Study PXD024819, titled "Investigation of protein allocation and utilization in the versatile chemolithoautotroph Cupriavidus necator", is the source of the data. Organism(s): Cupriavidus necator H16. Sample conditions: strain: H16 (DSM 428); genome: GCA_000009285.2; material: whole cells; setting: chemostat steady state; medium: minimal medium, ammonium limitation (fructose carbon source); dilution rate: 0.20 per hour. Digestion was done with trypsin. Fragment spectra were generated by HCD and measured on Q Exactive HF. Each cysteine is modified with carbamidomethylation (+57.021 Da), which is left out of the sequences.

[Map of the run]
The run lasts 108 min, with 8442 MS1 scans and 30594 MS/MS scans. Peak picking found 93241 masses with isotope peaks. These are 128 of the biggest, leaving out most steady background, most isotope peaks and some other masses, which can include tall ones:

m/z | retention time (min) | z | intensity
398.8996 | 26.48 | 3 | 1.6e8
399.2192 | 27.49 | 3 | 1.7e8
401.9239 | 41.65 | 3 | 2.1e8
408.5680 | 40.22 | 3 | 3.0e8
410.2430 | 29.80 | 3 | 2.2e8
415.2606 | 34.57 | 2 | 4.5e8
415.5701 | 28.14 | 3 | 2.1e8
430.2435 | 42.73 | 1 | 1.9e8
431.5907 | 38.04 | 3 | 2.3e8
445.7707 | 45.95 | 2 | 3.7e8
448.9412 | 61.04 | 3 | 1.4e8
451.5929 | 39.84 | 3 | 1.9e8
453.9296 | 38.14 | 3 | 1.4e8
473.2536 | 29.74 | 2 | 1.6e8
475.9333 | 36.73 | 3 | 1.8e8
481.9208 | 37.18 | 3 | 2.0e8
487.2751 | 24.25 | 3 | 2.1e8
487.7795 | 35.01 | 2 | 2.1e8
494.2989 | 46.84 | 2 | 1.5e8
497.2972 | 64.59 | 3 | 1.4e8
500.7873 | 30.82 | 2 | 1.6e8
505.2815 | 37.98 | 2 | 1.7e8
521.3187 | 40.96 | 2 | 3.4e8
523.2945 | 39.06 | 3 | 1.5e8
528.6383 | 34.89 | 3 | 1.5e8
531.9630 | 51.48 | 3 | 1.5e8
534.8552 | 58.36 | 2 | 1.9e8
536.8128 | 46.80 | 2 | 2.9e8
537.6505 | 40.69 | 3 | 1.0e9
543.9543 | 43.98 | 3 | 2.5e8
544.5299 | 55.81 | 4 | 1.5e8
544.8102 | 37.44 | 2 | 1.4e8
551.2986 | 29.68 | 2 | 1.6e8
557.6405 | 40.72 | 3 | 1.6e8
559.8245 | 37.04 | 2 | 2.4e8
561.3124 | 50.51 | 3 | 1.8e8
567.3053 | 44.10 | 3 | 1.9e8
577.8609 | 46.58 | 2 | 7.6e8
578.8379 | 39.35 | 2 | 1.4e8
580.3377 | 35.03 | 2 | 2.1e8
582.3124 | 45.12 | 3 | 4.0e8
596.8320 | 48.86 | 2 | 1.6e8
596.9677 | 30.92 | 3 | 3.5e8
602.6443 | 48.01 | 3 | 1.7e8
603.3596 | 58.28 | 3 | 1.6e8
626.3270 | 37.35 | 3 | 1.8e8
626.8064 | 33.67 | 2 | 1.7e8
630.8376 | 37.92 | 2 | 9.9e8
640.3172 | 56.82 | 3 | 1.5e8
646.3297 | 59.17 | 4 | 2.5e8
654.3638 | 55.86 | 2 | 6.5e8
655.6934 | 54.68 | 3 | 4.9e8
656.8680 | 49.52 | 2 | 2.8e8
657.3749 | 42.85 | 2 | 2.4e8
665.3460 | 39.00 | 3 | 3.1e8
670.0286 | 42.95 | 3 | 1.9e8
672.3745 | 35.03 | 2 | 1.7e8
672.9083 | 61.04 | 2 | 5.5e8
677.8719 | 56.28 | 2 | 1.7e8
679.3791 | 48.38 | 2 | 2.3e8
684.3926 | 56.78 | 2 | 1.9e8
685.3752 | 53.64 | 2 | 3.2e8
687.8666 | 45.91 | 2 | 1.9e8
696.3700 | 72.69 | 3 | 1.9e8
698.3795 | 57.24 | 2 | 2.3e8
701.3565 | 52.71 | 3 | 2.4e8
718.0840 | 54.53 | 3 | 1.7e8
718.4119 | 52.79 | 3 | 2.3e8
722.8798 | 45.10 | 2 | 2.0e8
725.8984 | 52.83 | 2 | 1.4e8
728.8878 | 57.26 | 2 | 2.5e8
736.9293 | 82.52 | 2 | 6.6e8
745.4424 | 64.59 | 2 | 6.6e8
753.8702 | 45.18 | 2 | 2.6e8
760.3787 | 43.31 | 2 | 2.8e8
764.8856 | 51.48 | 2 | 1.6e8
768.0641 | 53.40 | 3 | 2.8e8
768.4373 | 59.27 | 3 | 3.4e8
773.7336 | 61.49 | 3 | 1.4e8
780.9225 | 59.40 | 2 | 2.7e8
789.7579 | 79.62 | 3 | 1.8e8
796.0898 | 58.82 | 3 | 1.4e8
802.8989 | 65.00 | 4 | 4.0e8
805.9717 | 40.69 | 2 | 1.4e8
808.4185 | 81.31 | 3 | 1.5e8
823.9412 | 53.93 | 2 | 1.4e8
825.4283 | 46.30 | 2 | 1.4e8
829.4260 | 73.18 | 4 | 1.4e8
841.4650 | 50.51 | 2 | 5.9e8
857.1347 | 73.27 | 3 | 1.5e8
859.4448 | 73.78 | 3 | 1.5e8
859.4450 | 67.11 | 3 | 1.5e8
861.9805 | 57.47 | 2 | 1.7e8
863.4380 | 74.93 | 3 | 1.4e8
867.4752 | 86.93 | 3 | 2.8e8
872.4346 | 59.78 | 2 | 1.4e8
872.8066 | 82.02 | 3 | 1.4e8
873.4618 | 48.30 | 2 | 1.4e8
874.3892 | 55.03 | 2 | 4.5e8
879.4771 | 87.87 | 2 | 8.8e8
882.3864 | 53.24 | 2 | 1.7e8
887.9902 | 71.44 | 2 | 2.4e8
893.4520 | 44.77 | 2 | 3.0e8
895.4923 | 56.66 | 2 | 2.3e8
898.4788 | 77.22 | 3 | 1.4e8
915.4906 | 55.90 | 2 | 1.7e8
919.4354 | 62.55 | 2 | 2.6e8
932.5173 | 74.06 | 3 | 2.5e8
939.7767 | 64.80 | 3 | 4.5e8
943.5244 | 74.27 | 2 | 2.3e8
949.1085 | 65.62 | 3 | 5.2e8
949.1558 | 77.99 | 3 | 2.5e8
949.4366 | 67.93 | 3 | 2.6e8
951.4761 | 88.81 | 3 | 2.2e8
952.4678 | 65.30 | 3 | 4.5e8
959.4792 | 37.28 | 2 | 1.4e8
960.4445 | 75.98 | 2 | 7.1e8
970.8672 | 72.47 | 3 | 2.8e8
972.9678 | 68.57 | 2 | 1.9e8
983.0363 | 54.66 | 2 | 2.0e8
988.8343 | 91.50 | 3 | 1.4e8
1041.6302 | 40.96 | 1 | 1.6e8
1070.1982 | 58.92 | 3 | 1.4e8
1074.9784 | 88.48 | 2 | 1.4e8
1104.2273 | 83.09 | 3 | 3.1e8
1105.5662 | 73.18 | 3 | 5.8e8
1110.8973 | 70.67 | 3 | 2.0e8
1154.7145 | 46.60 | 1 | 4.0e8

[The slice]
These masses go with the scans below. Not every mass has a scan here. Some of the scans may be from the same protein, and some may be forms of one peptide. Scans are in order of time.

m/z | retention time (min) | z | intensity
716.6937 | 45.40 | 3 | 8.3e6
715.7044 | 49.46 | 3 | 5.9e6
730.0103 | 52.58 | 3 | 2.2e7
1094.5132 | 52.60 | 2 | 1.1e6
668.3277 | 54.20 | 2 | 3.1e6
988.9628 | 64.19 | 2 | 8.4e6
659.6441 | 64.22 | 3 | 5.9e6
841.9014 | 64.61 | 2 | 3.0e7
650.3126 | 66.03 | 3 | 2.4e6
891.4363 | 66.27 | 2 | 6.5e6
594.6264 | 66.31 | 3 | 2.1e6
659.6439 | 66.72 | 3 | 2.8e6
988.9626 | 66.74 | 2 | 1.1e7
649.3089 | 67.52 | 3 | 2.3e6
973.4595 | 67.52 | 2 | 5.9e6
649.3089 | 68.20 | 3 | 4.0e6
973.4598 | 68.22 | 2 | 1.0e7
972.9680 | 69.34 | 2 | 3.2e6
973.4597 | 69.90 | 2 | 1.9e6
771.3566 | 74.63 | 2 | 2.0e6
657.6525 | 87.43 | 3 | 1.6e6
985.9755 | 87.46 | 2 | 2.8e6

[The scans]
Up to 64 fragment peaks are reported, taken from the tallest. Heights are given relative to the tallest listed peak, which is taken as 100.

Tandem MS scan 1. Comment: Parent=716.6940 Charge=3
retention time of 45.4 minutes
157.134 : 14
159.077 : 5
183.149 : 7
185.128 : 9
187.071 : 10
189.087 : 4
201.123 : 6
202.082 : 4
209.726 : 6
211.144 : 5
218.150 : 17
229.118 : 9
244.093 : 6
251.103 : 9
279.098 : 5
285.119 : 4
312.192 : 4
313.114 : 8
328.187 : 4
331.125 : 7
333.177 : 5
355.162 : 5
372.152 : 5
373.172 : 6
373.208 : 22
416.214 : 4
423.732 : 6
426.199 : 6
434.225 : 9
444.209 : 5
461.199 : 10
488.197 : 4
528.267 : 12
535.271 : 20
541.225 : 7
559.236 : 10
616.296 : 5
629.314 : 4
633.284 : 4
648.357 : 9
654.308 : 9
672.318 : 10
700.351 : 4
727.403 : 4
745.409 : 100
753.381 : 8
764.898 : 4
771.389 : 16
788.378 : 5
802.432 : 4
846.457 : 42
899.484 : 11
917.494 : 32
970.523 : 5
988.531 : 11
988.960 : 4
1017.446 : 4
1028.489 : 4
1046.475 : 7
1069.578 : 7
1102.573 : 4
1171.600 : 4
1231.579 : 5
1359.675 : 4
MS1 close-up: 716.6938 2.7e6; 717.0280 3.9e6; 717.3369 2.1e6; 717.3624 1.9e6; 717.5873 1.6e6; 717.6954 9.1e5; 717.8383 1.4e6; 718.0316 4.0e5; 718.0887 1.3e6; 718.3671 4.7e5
Ion assignments: a2 = 159.077, internal PL-CO = 183.149, b2 = 187.071, internal ST = 189.087, y2-NH3 = 201.123, internal SN = 202.082, internal PL = 211.144, y2 = 218.150, internal LD = 229.118, b3 = 244.093, internal TPL = 312.192, b4-H2O = 313.114, internal DLV = 328.187, b4 = 331.125, y3 = 333.177, internal DGSL = 373.172, y7(2+) = 373.208, y4-H2O = 416.214, y8(2+) = 423.732, b5-H2O = 426.199, y4 = 434.225, b5 = 444.209, internal PLTTD = 528.267, y5 = 535.271, b6-H2O = 541.225, b6 = 559.236, y6 = 648.357, b7-H2O = 654.308, b7 = 672.318, y7-H2O = 727.403, y7 = 745.409, b8-H2O = 753.381, b8 = 771.389, y8 = 846.457, y9-H2O = 899.484, y9 = 917.494, y10-H2O = 970.523, y10 = 988.531, b11-H2O = 1028.489, y11 = 1102.573, y12-H2O = 1171.600, b13 = 1231.579, y14-H2O = 1359.675
Suggested sequence: ADGSLDLVSTSNAATPLTTDAK
Chance of being right: 99%

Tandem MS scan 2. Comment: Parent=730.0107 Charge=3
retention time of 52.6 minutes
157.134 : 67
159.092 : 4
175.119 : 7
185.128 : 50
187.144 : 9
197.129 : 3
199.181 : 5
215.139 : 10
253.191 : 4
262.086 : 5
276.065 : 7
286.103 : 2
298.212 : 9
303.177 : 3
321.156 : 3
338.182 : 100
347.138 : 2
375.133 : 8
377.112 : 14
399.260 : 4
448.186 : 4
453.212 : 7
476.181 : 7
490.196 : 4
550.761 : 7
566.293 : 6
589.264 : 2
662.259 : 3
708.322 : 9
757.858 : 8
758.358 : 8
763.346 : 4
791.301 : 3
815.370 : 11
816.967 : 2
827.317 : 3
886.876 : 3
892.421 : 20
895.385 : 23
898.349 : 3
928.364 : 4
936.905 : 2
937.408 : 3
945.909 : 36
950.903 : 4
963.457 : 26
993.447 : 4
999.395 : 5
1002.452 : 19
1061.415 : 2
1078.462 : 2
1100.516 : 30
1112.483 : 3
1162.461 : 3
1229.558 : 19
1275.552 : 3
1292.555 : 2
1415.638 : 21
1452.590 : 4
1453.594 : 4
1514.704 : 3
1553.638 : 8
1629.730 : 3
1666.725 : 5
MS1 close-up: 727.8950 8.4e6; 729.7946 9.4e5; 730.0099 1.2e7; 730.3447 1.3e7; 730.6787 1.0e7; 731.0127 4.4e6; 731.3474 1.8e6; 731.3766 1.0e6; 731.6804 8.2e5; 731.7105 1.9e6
Ion assignments: a2 = 157.134, Imm-W = 159.092, y1 = 175.119, b2 = 185.128, internal LT-CO = 187.144, internal LT-H2O = 197.129, internal LT = 215.139, internal TC = 262.086, internal CD = 276.065, b3 = 298.212, y2-NH3 = 321.156, y2 = 338.182, internal CDV = 375.133, internal TCD = 377.112, b4 = 399.260, y3 = 453.212, internal TCDV = 476.181, internal LTCD = 490.196, y8(2+) = 550.761, y4 = 566.293, y10(2+) = 708.322, y11(2+) = 757.858, y11(2+) M+1 = 758.358, y12(2+) = 815.370, y13-NH3(2+) = 886.876, y6 = 892.421, y13(2+) = 895.385, y14-H2O(2+) = 936.905, y14-H2O(2+) M+1 = 937.408, y14(2+) = 945.909, y7 = 963.457, y15-H2O(2+) = 993.447, y15(2+) = 1002.452, y8 = 1100.516, y9 = 1229.558, y10 = 1415.638, y11 = 1514.704, y12 = 1629.730
Suggested sequence: ALLTCDVWEHAYYIDYR
Chance of being right: 99%

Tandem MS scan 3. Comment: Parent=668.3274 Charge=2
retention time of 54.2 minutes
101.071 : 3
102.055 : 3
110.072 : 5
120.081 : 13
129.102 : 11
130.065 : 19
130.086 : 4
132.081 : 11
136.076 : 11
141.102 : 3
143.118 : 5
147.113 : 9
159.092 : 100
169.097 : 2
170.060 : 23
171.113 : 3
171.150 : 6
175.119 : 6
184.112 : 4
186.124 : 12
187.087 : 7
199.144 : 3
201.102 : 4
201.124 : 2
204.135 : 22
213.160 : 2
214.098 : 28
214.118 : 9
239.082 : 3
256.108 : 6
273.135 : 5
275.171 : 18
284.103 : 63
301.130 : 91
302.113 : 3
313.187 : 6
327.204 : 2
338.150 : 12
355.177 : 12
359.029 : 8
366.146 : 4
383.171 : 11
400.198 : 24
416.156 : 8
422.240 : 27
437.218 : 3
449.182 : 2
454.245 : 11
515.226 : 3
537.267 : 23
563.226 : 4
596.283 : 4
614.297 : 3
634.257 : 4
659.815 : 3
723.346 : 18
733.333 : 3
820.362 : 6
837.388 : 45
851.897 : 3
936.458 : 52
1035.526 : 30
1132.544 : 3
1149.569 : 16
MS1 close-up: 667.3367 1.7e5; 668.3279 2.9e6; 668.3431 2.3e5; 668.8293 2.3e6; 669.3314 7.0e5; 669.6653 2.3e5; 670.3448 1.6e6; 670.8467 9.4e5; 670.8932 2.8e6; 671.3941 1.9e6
Ion assignments: Imm-F = 120.081, y1-H2O = 129.102, y1-NH3 = 130.086, y1 = 147.113, Imm-W = 159.092, internal VV-CO = 171.150, y2-H2O = 186.124, internal VV = 199.144, y2 = 204.135, internal NV = 214.118, a2 = 273.135, y3 = 275.171, b2-NH3 = 284.103, b2 = 301.130, internal WD = 302.113, internal NVV = 313.187, b3-NH3 = 383.171, b3 = 400.198, internal NWD = 416.156, y4 = 422.240, internal WDF = 449.182, internal VNWD = 515.226, y5 = 537.267, internal NWDF = 563.226, b5-NH3 = 596.283, p-NH3(2+) = 659.815, y6 = 723.346, y7-NH3 = 820.362, y7 = 837.388, y8 = 936.458, y9 = 1035.526, y10 = 1149.569
Suggested sequence: WNVVNWDFAGK
Chance of being right: 99%

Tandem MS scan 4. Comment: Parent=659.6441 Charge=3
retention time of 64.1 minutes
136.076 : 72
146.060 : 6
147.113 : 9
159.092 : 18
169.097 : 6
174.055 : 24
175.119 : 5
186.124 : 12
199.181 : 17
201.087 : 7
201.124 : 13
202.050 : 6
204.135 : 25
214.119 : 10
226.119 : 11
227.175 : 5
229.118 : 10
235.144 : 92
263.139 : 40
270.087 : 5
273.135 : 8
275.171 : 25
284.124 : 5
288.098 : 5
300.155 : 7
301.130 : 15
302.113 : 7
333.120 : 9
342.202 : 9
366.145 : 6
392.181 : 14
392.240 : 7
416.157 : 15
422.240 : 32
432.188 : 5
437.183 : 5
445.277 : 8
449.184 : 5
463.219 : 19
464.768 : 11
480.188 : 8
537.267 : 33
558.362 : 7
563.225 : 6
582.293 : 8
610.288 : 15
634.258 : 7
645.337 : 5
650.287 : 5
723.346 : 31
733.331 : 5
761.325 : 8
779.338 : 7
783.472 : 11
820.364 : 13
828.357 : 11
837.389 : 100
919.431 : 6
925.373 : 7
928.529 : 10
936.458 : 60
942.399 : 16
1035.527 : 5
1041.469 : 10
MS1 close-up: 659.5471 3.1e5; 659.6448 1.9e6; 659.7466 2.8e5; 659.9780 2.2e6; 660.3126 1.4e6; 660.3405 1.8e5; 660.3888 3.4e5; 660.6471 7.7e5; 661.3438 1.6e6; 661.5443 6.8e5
Compared with scan 3, this peptide measures about 641.27 Da heavier. The peaks in common include scan 3's y2, y3, y4, y5, y6, y7, y8 and y9. Shifted by that mass: that scan's b2 to 942.399 (b7 here), b3 to 1041.469 (b8 here).
Ion assignments: Imm-Y = 136.076, y1 = 147.113, Imm-W = 159.092, y2-H2O = 186.124, internal EA = 201.087, internal VE-CO = 201.124, y2 = 204.135, internal NV = 214.119, internal VE = 229.118, a2 = 235.144, b2 = 263.139, internal NW-CO = 273.135, y3 = 275.171, internal VEA = 300.155, internal NW = 301.130, internal WD = 302.113, internal W[Dioxidation]N = 333.120, internal FW[Dioxidation] = 366.145, b3 = 392.181, internal NWD = 416.157, y4 = 422.240, internal W[Dioxidation]NV = 432.188, internal AFW[Dioxidation] = 437.183, internal WDF = 449.184, b4 = 463.219, internal FW[Dioxidation]N = 480.188, y5 = 537.267, internal NWDF = 563.225, a5 = 582.293, b5 = 610.288, y6 = 723.346, y7-NH3 = 820.364, b6 = 828.357, y7 = 837.389, y8-NH3 = 919.431, b7-NH3 = 925.373, y8 = 936.458, b7 = 942.399, y9 = 1035.527, b8 = 1041.469
Suggested sequence: YVEAFW[Dioxidation]NVVNWDFAGK
Chance of being right: 90%

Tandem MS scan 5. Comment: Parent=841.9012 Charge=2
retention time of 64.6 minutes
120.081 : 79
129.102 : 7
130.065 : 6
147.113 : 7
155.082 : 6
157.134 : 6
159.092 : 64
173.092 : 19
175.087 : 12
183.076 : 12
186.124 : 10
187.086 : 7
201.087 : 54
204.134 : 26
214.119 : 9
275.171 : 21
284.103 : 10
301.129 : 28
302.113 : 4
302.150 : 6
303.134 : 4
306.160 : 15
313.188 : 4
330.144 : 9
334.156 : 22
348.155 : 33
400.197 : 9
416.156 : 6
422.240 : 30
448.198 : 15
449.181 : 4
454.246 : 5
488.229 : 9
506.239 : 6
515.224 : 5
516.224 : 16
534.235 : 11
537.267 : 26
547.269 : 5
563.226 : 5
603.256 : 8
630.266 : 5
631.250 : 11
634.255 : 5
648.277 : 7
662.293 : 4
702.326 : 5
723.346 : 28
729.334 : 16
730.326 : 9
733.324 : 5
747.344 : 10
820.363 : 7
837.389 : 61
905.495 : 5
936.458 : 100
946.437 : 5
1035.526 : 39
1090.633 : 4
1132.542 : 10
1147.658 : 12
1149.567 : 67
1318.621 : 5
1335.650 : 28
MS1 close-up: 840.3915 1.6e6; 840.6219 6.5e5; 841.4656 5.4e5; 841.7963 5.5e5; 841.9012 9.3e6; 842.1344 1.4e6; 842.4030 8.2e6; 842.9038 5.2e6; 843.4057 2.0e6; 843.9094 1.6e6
Against scan 3, this peptide measures about 347.15 Da heavier. The peaks in common include scan 3's y3, y4, y5, y6, y7, y8, y9 and y10. Shifted by that mass: that scan's b2 to 648.277 (b5 here), b3 to 747.344 (b6 here).
Ion assignments: Imm-F = 120.081, y1-H2O = 129.102, y1 = 147.113, Imm-W = 159.092, a2 = 173.092, b2-H2O = 183.076, y2-H2O = 186.124, b2 = 201.087, y2 = 204.134, internal NV = 214.119, y3 = 275.171, internal WN = 301.129, internal WD = 302.113, internal FW-CO = 306.160, internal NVV = 313.188, b3-H2O = 330.144, internal FW = 334.156, b3 = 348.155, internal WNV = 400.197, internal NWD = 416.156, y4 = 422.240, internal FWN = 448.198, internal WDF = 449.181, a4 = 506.239, internal VNWD = 515.224, b4-H2O = 516.224, b4 = 534.235, y5 = 537.267, internal FWNV = 547.269, internal NWDF = 563.226, b5-H2O = 630.266, b5-NH3 = 631.250, b5 = 648.277, y6 = 723.346, b6-H2O = 729.334, b6-NH3 = 730.326, b6 = 747.344, y7-NH3 = 820.363, y7 = 837.389, y8 = 936.458, y9 = 1035.526, y10-NH3 = 1132.542, y10 = 1149.567, y11-NH3 = 1318.621, y11 = 1335.650
Suggested sequence: EAFWNVVNWDFAGK
Chance of being right: 99%

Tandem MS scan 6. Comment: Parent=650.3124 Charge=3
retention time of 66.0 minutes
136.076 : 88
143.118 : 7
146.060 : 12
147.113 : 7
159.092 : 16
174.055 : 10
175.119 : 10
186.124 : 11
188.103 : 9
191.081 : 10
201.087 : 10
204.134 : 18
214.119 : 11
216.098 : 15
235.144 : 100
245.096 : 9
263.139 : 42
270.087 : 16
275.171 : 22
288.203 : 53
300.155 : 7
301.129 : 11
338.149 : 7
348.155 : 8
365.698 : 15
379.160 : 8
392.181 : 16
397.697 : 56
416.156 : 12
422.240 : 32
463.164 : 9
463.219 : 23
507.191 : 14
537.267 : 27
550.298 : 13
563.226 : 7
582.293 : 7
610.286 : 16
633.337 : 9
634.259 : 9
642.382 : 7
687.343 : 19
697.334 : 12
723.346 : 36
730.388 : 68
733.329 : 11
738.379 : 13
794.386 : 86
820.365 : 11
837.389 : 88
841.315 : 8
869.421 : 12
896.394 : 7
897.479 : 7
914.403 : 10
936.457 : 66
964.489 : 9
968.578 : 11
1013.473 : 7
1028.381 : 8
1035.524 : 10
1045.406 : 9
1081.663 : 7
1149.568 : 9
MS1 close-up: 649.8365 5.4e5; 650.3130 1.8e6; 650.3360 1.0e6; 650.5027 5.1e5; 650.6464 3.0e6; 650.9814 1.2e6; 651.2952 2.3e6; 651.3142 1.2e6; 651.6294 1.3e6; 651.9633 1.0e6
Compared with scan 4, the neutral mass is about 28.00 Da lighter. The peaks in common include scan 4's y2, y3, y4, y5, y6, y7, y8 and y9. Moved by the same mass: that scan's b7 to 914.403, b8 to 1013.473.
Ion assignments: Imm-Y = 136.076, y1 = 147.113, Imm-W = 159.092, y2-H2O = 186.124, internal EA = 201.087, y2 = 204.134, internal NV = 214.119, a2 = 235.144, b2 = 263.139, y3 = 275.171, internal VEA = 300.155, internal NW = 301.129, internal FW[Trp->Kynurenin] = 338.149, internal EAF = 348.155, b3 = 392.181, internal NWD = 416.156, y4 = 422.240, b4 = 463.219, y5 = 537.267, internal NWDF = 563.226, a5 = 582.293, b5 = 610.286, y6 = 723.346, y7-NH3 = 820.365, y7 = 837.389, b7-H2O = 896.394, b7 = 914.403, y8 = 936.457, b8 = 1013.473, y9 = 1035.524, y10 = 1149.568
Suggested sequence: YVEAFW[Trp->Kynurenin]NVVNWDFAGK
Chance of being right: 90%

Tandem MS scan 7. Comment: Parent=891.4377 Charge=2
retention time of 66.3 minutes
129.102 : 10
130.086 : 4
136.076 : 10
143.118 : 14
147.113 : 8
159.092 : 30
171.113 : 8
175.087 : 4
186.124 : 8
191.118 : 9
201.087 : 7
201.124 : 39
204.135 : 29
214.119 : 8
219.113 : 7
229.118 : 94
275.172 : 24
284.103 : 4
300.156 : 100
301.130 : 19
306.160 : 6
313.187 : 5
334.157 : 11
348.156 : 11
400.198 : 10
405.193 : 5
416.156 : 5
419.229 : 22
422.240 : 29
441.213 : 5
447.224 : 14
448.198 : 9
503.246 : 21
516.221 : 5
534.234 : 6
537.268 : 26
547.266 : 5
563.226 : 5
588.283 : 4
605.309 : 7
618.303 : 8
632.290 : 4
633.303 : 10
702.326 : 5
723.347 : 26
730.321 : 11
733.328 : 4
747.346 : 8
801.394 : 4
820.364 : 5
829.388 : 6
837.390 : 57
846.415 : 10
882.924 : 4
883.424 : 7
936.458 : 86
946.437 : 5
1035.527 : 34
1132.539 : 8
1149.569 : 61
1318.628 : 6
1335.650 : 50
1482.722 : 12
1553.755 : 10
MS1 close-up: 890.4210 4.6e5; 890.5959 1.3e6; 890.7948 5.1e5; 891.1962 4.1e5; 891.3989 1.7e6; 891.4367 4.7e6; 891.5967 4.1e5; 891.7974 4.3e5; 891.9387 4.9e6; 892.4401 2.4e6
Against scan 5, the neutral mass is about 99.07 Da heavier. Recurring here: that scan's y4, y5, y6, y7, y8, y9, y10 and y11. Moved by the same mass: scan 5's b2 to 300.156 (b3 here), b3 to 447.224 (b4 here), b4 to 633.303 (b5 here), b5 to 747.346 (b6 here), b6 to 846.415 (b7 here).
Ion assignments: y1-H2O = 129.102, y1-NH3 = 130.086, y1 = 147.113, Imm-W = 159.092, y2-H2O = 186.124, internal AF-CO = 191.118, internal EA = 201.087, a2 = 201.124, y2 = 204.135, internal NV = 214.119, internal AF = 219.113, b2 = 229.118, y3 = 275.172, b3 = 300.156, internal WN = 301.130, internal FW-CO = 306.160, internal NVV = 313.187, internal FW = 334.157, internal EAF = 348.156, internal WNV = 400.198, internal AFW = 405.193, internal NWD = 416.156, a4 = 419.229, y4 = 422.240, b4 = 447.224, internal FWN = 448.198, internal EAFW = 534.234, y5 = 537.268, internal FWNV = 547.266, internal NWDF = 563.226, a5 = 605.309, b5 = 633.303, y6 = 723.347, b6-NH3 = 730.321, b6 = 747.346, y7-NH3 = 820.364, b7-NH3 = 829.388, y7 = 837.390, b7 = 846.415, p-NH3(2+) = 882.924, p-NH3(2+) M+1 = 883.424, y8 = 936.458, y9 = 1035.527, y10-NH3 = 1132.539, y10 = 1149.569, y11-NH3 = 1318.628, y11 = 1335.650, y12 = 1482.722, y13 = 1553.755
Suggested sequence: VEAFWNVVNWDFAGK
Chance of being right: 99%

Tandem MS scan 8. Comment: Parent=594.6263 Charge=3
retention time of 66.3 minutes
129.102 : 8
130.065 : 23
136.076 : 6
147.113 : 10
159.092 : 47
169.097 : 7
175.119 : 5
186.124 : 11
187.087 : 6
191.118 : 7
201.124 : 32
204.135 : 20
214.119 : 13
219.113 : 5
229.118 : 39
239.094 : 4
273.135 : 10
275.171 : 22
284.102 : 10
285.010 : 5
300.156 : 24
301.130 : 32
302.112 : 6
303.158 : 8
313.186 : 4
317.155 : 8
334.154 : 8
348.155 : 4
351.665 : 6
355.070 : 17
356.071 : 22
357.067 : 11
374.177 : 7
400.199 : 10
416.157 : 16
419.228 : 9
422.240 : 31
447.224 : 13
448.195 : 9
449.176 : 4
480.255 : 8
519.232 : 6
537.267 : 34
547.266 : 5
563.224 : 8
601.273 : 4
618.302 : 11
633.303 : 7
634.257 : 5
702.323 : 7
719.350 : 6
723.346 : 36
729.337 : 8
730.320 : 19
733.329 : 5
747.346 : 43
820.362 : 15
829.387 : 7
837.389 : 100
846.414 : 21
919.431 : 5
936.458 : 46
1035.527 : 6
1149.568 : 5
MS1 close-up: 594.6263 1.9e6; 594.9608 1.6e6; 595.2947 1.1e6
Same neutral mass as scan 7, in a different charge state and at about the same time. Shared peaks include scan 7's y3, y4, y5, y6, y7, y8, y9 and y10.
Ion assignments: y1-H2O = 129.102, y1 = 147.113, Imm-W = 159.092, y2-H2O = 186.124, internal AF-CO = 191.118, a2 = 201.124, y2 = 204.135, internal NV = 214.119, internal AF = 219.113, b2 = 229.118, internal WN-CO = 273.135, y3 = 275.171, b3 = 300.156, internal WN = 301.130, internal WD = 302.112, internal NVV = 313.186, internal FW = 334.154, internal EAF = 348.155, internal WNV = 400.199, internal NWD = 416.157, a4 = 419.228, y4 = 422.240, b4 = 447.224, internal FWN = 448.195, internal AFWN = 519.232, y5 = 537.267, internal FWNV = 547.266, internal NWDF = 563.224, b5 = 633.303, a6 = 719.350, y6 = 723.346, b6-H2O = 729.337, b6-NH3 = 730.320, b6 = 747.346, y7-NH3 = 820.362, b7-NH3 = 829.387, y7 = 837.389, b7 = 846.414, y8-NH3 = 919.431, y8 = 936.458, y9 = 1035.527, y10 = 1149.568
Suggested sequence: VEAFWNVVNWDFAGK
Chance of being right: 99%

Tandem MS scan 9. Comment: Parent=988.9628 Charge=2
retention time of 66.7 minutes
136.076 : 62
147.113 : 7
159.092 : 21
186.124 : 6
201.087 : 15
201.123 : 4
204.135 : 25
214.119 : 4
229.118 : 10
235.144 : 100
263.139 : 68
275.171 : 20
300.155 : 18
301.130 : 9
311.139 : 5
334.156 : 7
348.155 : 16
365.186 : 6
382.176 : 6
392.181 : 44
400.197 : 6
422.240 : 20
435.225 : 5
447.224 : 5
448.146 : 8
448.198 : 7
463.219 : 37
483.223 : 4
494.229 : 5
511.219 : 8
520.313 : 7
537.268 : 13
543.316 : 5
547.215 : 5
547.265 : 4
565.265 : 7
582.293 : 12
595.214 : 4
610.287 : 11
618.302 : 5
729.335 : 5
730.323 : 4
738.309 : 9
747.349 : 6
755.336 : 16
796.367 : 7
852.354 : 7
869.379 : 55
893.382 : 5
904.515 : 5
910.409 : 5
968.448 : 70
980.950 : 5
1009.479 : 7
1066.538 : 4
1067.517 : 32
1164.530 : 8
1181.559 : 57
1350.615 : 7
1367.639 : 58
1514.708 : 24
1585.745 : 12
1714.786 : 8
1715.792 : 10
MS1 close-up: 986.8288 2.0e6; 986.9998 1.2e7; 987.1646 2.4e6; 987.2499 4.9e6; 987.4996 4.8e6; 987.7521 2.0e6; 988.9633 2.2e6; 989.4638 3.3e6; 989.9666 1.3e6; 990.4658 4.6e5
Same neutral mass as scan 4, in a different charge state, but 3 min later. A modification may sit on another residue here, which would move the fragments between the two sites. Recurring here: scan 4's b3, b4, b5, y1, y2, y3, y4 and y5.
Ion assignments: Imm-Y = 136.076, y1 = 147.113, Imm-W = 159.092, y2-H2O = 186.124, internal EA = 201.087, internal VE-CO = 201.123, y2 = 204.135, internal NV = 214.119, internal VE = 229.118, a2 = 235.144, b2 = 263.139, y3 = 275.171, internal VEA = 300.155, internal WN = 301.130, internal FW = 334.156, internal EAF = 348.155, b3 = 392.181, internal WNV = 400.197, y4 = 422.240, a4 = 435.225, internal VEAF = 447.224, internal NW[Dioxidation]D = 448.146, internal FWN = 448.198, b4 = 463.219, y5 = 537.268, internal VNW[Dioxidation]D = 547.215, internal FWNV = 547.265, a5 = 582.293, internal NW[Dioxidation]DF = 595.214, b5 = 610.287, y6-NH3 = 738.309, y6 = 755.336, b6 = 796.367, y7-NH3 = 852.354, y7 = 869.379, b7-NH3 = 893.382, b7 = 910.409, y8 = 968.448, b8 = 1009.479, y9 = 1067.517, y10-NH3 = 1164.530, y10 = 1181.559, y11-NH3 = 1350.615, y11 = 1367.639, y12 = 1514.708, y13 = 1585.745, y14 = 1714.786, y14 M+1 = 1715.792
Suggested sequence: YVEAFWNVVNW[Dioxidation]DFAGK
Chance of being right: 90%

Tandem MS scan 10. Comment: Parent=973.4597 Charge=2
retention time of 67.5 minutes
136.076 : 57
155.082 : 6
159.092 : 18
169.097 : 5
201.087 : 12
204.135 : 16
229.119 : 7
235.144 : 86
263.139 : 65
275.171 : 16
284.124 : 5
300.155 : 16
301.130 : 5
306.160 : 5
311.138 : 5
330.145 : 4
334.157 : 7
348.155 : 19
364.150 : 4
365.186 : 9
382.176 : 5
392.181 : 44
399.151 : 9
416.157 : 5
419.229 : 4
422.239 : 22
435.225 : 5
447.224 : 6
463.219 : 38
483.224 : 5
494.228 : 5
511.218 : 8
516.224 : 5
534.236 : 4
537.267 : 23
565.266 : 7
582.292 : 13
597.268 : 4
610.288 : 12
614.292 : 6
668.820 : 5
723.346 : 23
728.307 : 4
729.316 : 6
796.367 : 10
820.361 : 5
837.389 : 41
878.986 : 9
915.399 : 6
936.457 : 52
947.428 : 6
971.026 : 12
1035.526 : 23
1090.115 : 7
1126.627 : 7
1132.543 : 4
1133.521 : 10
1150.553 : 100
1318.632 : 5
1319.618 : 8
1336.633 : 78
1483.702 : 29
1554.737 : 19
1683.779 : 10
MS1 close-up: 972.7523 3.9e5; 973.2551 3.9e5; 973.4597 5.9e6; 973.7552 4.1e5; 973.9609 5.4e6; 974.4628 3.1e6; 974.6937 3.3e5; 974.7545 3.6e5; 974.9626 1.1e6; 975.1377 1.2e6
Relative to scan 6, this peptide measures about 3.01 Da lighter. Recurring here: that scan's y2, y3, y4, y5, y6, y7, y8 and y9.
Ion assignments: Imm-Y = 136.076, Imm-W = 159.092, internal EA = 201.087, y2 = 204.135, internal VE = 229.119, a2 = 235.144, b2 = 263.139, y3 = 275.171, internal VEA = 300.155, internal NW = 301.130, internal FW-CO = 306.160, internal EAF-H2O = 330.145, internal FW = 334.157, internal EAF = 348.155, b3 = 392.181, internal NWD = 416.157, y4 = 422.239, a4 = 435.225, internal VEAF = 447.224, b4 = 463.219, internal EAFW = 534.236, y5 = 537.267, a5 = 582.292, b5 = 610.288, y11(2+) = 668.820, y6 = 723.346, b6 = 796.367, y7-NH3 = 820.361, y7 = 837.389, y8 = 936.457, y9 = 1035.526, y10-H2O = 1132.543, y10-NH3 = 1133.521, y10 = 1150.553, y11-H2O = 1318.632, y11 = 1336.633, y12 = 1483.702, y13 = 1554.737, y14 = 1683.779
Suggested sequence: YVEAFWN[Deamidated]VVNWDFAGK
Chance of being right: 99%

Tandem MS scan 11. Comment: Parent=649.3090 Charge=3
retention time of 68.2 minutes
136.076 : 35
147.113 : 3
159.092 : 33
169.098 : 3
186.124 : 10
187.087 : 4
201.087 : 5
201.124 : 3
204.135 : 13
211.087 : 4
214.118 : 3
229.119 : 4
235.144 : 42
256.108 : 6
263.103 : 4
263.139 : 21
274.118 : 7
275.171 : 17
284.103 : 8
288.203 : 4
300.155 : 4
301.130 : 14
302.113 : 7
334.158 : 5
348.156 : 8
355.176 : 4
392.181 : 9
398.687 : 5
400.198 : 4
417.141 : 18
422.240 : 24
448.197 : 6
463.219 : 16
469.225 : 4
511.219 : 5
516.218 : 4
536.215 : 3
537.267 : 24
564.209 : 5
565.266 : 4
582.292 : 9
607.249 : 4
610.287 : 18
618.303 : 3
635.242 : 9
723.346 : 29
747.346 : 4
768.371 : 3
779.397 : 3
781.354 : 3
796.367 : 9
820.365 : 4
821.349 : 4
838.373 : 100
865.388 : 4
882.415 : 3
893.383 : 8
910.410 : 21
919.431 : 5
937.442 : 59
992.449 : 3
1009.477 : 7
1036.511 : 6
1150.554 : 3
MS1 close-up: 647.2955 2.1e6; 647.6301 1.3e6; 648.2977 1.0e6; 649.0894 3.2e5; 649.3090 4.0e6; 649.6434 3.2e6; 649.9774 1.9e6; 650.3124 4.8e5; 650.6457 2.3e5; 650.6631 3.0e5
The same neutral mass as scan 10, at another charge. A modification may sit on another residue here, which would move the fragments between the two sites. The peaks in common include that scan's b5, b6, y2, y3, y4, y5, y6 and y10.
Ion assignments: Imm-Y = 136.076, y1 = 147.113, Imm-W = 159.092, y2-H2O = 186.124, internal EA = 201.087, internal VE-CO = 201.124, y2 = 204.135, internal NV = 214.118, internal VE = 229.119, a2 = 235.144, internal DF = 263.103, b2 = 263.139, internal N[Deamidated]W-CO = 274.118, y3 = 275.171, internal VEA = 300.155, internal WN = 301.130, internal N[Deamidated]W = 302.113, internal FW = 334.158, internal EAF = 348.156, b3 = 392.181, internal WNV = 400.198, internal N[Deamidated]WD = 417.141, y4 = 422.240, internal FWN = 448.197, b4 = 463.219, y8(2+) = 469.225, y5 = 537.267, internal N[Deamidated]WDF = 564.209, a5 = 582.292, b5 = 610.287, y6 = 723.346, a6 = 768.371, b6 = 796.367, y7-H2O = 820.365, y7-NH3 = 821.349, y7 = 838.373, a7 = 882.415, b7-NH3 = 893.383, b7 = 910.410, y8-H2O = 919.431, y8 = 937.442, b8-NH3 = 992.449, b8 = 1009.477, y9 = 1036.511, y10 = 1150.554
Suggested sequence: YVEAFWNVVN[Deamidated]WDFAGK
Chance of being right: 99%

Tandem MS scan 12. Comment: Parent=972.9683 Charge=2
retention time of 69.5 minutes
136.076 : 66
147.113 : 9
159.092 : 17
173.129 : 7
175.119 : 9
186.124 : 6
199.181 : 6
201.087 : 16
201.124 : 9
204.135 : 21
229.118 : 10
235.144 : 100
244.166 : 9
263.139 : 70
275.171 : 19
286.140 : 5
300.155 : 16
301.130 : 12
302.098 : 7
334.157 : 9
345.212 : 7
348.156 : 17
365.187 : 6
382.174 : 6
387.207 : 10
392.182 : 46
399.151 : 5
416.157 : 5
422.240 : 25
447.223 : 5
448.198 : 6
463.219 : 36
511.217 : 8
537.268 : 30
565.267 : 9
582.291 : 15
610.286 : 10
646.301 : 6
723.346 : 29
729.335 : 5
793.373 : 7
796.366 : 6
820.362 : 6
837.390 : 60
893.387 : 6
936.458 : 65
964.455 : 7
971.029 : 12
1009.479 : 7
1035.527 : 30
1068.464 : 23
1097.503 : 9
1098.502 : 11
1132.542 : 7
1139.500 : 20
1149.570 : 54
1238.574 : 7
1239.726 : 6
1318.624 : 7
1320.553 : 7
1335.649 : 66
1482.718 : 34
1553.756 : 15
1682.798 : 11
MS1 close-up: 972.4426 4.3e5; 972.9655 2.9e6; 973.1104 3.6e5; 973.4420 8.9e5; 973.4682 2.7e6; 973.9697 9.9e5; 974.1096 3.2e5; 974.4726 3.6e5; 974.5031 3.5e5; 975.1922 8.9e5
Relative to scan 10, this peptide measures about 0.98 Da lighter. Recurring here: scan 10's y2, y3, y4, y5, y6, y7, y8 and y9. Moved by the same mass: that scan's y10 to 1149.570, y11 to 1335.649, y12 to 1482.718, y13 to 1553.756, y14 to 1682.798.
Ion assignments: Imm-Y = 136.076, y1 = 147.113, Imm-W = 159.092, y2-H2O = 186.124, internal EA = 201.087, internal VE-CO = 201.124, y2 = 204.135, internal VE = 229.118, a2 = 235.144, b2 = 263.139, y3 = 275.171, internal VEA = 300.155, internal WN = 301.130, internal FW = 334.157, internal EAF = 348.156, b3 = 392.182, internal NWD = 416.157, y4 = 422.240, internal VEAF = 447.223, internal FWN = 448.198, b4 = 463.219, y5 = 537.268, a5 = 582.291, b5 = 610.286, y6 = 723.346, b6 = 796.366, y7-NH3 = 820.362, y7 = 837.390, b7-NH3 = 893.387, y8 = 936.458, p-NH3(2+) = 964.455, b8 = 1009.479, y9 = 1035.527, y10-NH3 = 1132.542, y10 = 1149.570, y11-NH3 = 1318.624, y11 = 1335.649, y12 = 1482.718, y13 = 1553.756, y14 = 1682.798
Suggested sequence: YVEAFWNVVNWDFAGK
Chance of being right: 99%

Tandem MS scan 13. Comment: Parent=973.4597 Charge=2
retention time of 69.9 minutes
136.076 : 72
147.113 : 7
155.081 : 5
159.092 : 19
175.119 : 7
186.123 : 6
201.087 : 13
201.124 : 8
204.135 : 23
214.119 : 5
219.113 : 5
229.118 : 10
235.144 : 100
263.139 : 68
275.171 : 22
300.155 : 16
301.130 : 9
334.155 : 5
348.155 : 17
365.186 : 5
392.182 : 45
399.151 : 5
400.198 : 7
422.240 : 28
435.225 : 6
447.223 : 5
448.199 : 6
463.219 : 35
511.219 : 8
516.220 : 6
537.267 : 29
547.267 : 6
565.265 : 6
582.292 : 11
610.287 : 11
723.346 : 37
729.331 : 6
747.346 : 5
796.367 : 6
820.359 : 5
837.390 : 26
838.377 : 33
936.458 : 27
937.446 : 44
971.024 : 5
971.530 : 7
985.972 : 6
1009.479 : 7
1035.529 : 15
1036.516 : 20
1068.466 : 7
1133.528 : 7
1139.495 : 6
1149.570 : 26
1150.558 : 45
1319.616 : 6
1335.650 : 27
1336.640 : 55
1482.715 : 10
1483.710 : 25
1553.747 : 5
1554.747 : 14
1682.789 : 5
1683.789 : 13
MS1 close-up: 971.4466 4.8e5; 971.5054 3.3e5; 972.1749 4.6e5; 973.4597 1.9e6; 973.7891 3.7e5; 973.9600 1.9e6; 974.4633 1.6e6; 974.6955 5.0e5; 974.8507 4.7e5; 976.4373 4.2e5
The same precursor as scan 10, but 2 min later. A modification may sit on another residue here, which would move the fragments between the two sites. Shared peaks include that scan's y4, y5, y6, y10, y11, y12, y13 and y14.
Ion assignments: Imm-Y = 136.076, y1 = 147.113, Imm-W = 159.092, y2-H2O = 186.123, internal EA = 201.087, internal VE-CO = 201.124, y2 = 204.135, internal NV = 214.119, internal AF = 219.113, internal VE = 229.118, a2 = 235.144, b2 = 263.139, y3 = 275.171, internal VEA = 300.155, internal WN = 301.130, internal FW = 334.155, internal EAF = 348.155, b3 = 392.182, internal WNV = 400.198, y4 = 422.240, a4 = 435.225, internal VEAF = 447.223, internal FWN = 448.199, b4 = 463.219, y5 = 537.267, internal FWNV = 547.267, a5 = 582.292, b5 = 610.287, y6 = 723.346, b6 = 796.367, y7-H2O = 820.359, y7 = 838.377, y8 = 937.446, b8 = 1009.479, y9 = 1036.516, y10-NH3 = 1133.528, y10 = 1150.558, y11-NH3 = 1319.616, y11 = 1336.640, y12 = 1483.710, y13 = 1554.747, y14 = 1683.789
Suggested sequence: YVEAFWNVVN[Deamidated]WDFAGK
Chance of being right: 90%
Other contenders: YVEAFWN[Deamidated]VVNWDFAGK (5%)

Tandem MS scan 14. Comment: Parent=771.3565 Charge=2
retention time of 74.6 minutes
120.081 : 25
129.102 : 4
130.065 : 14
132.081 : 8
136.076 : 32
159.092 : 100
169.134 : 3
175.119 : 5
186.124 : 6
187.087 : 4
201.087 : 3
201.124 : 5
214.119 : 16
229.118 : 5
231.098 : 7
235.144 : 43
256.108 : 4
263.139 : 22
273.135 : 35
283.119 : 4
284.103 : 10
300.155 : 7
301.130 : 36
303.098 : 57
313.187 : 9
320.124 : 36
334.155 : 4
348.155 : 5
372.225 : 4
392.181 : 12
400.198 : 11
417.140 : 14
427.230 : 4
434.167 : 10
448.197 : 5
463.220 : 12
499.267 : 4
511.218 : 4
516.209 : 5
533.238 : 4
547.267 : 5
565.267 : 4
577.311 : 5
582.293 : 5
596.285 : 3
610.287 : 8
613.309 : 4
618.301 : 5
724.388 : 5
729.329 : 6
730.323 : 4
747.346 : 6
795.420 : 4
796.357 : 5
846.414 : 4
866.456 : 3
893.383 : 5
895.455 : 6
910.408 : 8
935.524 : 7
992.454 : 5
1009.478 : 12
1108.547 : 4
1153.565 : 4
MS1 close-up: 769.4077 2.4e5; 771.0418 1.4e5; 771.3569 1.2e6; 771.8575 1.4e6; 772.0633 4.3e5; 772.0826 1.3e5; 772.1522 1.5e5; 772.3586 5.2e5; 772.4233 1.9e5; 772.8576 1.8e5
Against scan 12, the neutral mass is about 403.22 Da lighter. Shared peaks include scan 12's b2, b3, b4, b5 and b8. Moved by the same mass: scan 12's y6 to 320.124 (y2 here), y7 to 434.167 (y3 here), y8 to 533.238 (y4 here).
Ion assignments: Imm-F = 120.081, Imm-Y = 136.076, Imm-W = 159.092, internal NV-CO = 186.124, internal EA = 201.087, internal VE-CO = 201.124, internal NV = 214.119, internal VE = 229.118, a2 = 235.144, b2 = 263.139, internal WN-CO = 273.135, internal VEA = 300.155, internal WN = 301.130, internal NVV = 313.187, y2 = 320.124, internal FW = 334.155, internal EAF = 348.155, b3 = 392.181, internal WNV = 400.198, y3-NH3 = 417.140, internal NVVN = 427.230, y3 = 434.167, internal FWN = 448.197, b4 = 463.220, internal WNVV = 499.267, y4-NH3 = 516.209, y4 = 533.238, internal FWNV = 547.267, a5 = 582.293, b5 = 610.287, b7-NH3 = 893.383, b7 = 910.408, b8-NH3 = 992.454, b8 = 1009.478, b9 = 1108.547
Suggested sequence: YVEAFWNVVNWD
Chance of being right: 99%

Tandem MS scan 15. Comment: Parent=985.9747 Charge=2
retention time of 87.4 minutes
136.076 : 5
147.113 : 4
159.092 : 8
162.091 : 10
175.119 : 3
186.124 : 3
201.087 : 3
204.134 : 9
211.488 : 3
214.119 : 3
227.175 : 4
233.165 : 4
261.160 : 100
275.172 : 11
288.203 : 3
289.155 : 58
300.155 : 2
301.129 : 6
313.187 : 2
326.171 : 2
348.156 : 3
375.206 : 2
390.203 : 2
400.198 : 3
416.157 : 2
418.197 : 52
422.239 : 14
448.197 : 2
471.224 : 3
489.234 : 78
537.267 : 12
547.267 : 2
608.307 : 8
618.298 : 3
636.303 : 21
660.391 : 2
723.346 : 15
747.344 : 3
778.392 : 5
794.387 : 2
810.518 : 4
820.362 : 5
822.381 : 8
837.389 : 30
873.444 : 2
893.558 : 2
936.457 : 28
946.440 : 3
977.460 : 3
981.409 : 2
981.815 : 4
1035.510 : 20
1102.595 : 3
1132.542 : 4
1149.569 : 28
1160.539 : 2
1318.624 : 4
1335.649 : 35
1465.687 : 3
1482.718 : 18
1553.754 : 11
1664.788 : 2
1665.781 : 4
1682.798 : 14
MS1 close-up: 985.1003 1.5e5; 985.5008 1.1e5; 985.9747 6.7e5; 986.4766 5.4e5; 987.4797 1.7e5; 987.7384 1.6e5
Against scan 12, the neutral mass is about 26.01 Da heavier. Shared peaks include that scan's y6, y7, y8, y10, y11, y12, y13 and y14. Shifted by that mass: scan 12's b2 to 289.155, b3 to 418.197, b4 to 489.234, b5 to 636.303, b6 to 822.381.
Ion assignments: Imm-Y = 136.076, y1 = 147.113, Imm-W = 159.092, a1 = 162.091, y2-H2O = 186.124, internal EA = 201.087, y2 = 204.134, internal NV = 214.119, a2 = 261.160, y3 = 275.172, b2 = 289.155, internal VEA = 300.155, internal WN = 301.129, internal NVV = 313.187, internal EAF = 348.156, a3 = 390.203, internal WNV = 400.198, internal NWD = 416.157, b3 = 418.197, y4 = 422.239, internal FWN = 448.197, b4-H2O = 471.224, b4 = 489.234, y5 = 537.267, internal FWNV = 547.267, a5 = 608.307, b5-H2O = 618.298, b5 = 636.303, y6 = 723.346, a6 = 794.387, y7-NH3 = 820.362, b6 = 822.381, y7 = 837.389, y8 = 936.457, p-NH3(2+) = 977.460, y10-NH3 = 1132.542, y10 = 1149.569, y11-NH3 = 1318.624, y11 = 1335.649, y12-NH3 = 1465.687, y12 = 1482.718, y13 = 1553.754, y14-H2O = 1664.788, y14-NH3 = 1665.781, y14 = 1682.798
Suggested sequence: [Delta:H(2)C(2)]-YVEAFWNVVNWDFAGK
Chance of being right: 85%

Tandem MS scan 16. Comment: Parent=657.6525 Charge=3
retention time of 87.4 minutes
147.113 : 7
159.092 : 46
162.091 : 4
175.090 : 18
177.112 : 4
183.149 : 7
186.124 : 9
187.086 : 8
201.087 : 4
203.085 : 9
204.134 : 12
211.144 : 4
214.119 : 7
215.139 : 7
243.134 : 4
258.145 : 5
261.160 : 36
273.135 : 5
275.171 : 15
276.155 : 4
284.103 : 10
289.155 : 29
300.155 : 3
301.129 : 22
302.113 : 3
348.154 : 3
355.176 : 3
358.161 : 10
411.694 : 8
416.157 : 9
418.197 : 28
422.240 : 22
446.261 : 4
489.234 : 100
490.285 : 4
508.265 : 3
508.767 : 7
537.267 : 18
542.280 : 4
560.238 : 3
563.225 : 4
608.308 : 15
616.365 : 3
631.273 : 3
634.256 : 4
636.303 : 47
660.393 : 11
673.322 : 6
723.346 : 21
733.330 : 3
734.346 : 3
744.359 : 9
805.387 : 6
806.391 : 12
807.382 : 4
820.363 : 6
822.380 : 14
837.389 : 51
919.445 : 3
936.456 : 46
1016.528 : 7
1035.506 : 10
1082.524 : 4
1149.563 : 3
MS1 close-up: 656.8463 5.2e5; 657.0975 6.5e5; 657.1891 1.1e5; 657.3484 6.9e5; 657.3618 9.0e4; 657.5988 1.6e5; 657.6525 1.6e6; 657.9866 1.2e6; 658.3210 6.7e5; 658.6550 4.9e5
The same neutral mass as scan 15, in a different charge state and at about the same time. The peaks in common include that scan's y2, y3, y4, y5, y6, y7, y8 and y10.
Ion assignments: y1 = 147.113, Imm-W = 159.092, a1 = 162.091, y2-H2O = 186.124, internal EA = 201.087, y2 = 204.134, internal NV = 214.119, y3-NH3 = 258.145, a2 = 261.160, internal WN-CO = 273.135, y3 = 275.171, b2 = 289.155, internal VEA = 300.155, internal WN = 301.129, internal WD = 302.113, internal EAF = 348.154, internal NWD = 416.157, b3 = 418.197, y4 = 422.240, b4 = 489.234, y5 = 537.267, internal NWDF = 563.225, a5 = 608.308, b5 = 636.303, y6 = 723.346, y7-NH3 = 820.363, b6 = 822.380, y7 = 837.389, y8 = 936.456, y10 = 1149.563
Suggested sequence: [Delta:H(2)C(2)]-YVEAFWNVVNWDFAGK
Chance of being right: 90%

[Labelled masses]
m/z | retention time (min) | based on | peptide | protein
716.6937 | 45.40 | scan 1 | ADGSLDLVSTSNAATPLTTDAK | sodA
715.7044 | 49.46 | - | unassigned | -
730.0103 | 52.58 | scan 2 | ALLTCDVWEHAYYIDYR | sodA
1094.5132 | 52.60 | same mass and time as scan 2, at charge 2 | ALLTCDVWEHAYYIDYR | sodA
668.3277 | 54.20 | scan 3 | WNVVNWDFAGK | sodA
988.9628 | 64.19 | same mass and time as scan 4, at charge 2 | YVEAFW[Dioxidation]NVVNWDFAGK | sodA
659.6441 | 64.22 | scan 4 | YVEAFW[Dioxidation]NVVNWDFAGK | sodA
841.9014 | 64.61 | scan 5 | EAFWNVVNWDFAGK | sodA
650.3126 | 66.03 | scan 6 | YVEAFW[Trp->Kynurenin]NVVNWDFAGK | sodA
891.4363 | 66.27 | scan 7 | VEAFWNVVNWDFAGK | sodA
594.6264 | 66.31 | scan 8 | VEAFWNVVNWDFAGK | sodA
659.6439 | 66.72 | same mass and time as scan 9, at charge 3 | YVEAFWNVVNW[Dioxidation]DFAGK | sodA
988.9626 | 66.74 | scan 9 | YVEAFWNVVNW[Dioxidation]DFAGK | sodA
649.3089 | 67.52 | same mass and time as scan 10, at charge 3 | YVEAFWN[Deamidated]VVNWDFAGK | sodA
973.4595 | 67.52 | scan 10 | YVEAFWN[Deamidated]VVNWDFAGK | sodA
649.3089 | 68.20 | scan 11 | YVEAFWNVVN[Deamidated]WDFAGK | sodA
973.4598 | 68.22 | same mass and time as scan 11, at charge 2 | YVEAFWNVVN[Deamidated]WDFAGK | sodA
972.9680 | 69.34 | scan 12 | YVEAFWNVVNWDFAGK | sodA
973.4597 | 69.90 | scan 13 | YVEAFWNVVN[Deamidated]WDFAGK (site uncertain) | sodA
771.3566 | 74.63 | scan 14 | YVEAFWNVVNWD | sodA
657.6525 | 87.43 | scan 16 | [Delta:H(2)C(2)]-YVEAFWNVVNWDFAGK | sodA
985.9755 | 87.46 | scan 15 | [Delta:H(2)C(2)]-YVEAFWNVVNWDFAGK | sodA

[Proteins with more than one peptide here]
- Scans 1, 2, 3, 4, 5, 6, 7, 8, 9, 10, 11, 12, 13, 14, 15 and 16: 7 peptides of Superoxide dismutase (sodA, Q0KE13). These scans cover residues 130-168 and 174-189 of its 193 residues.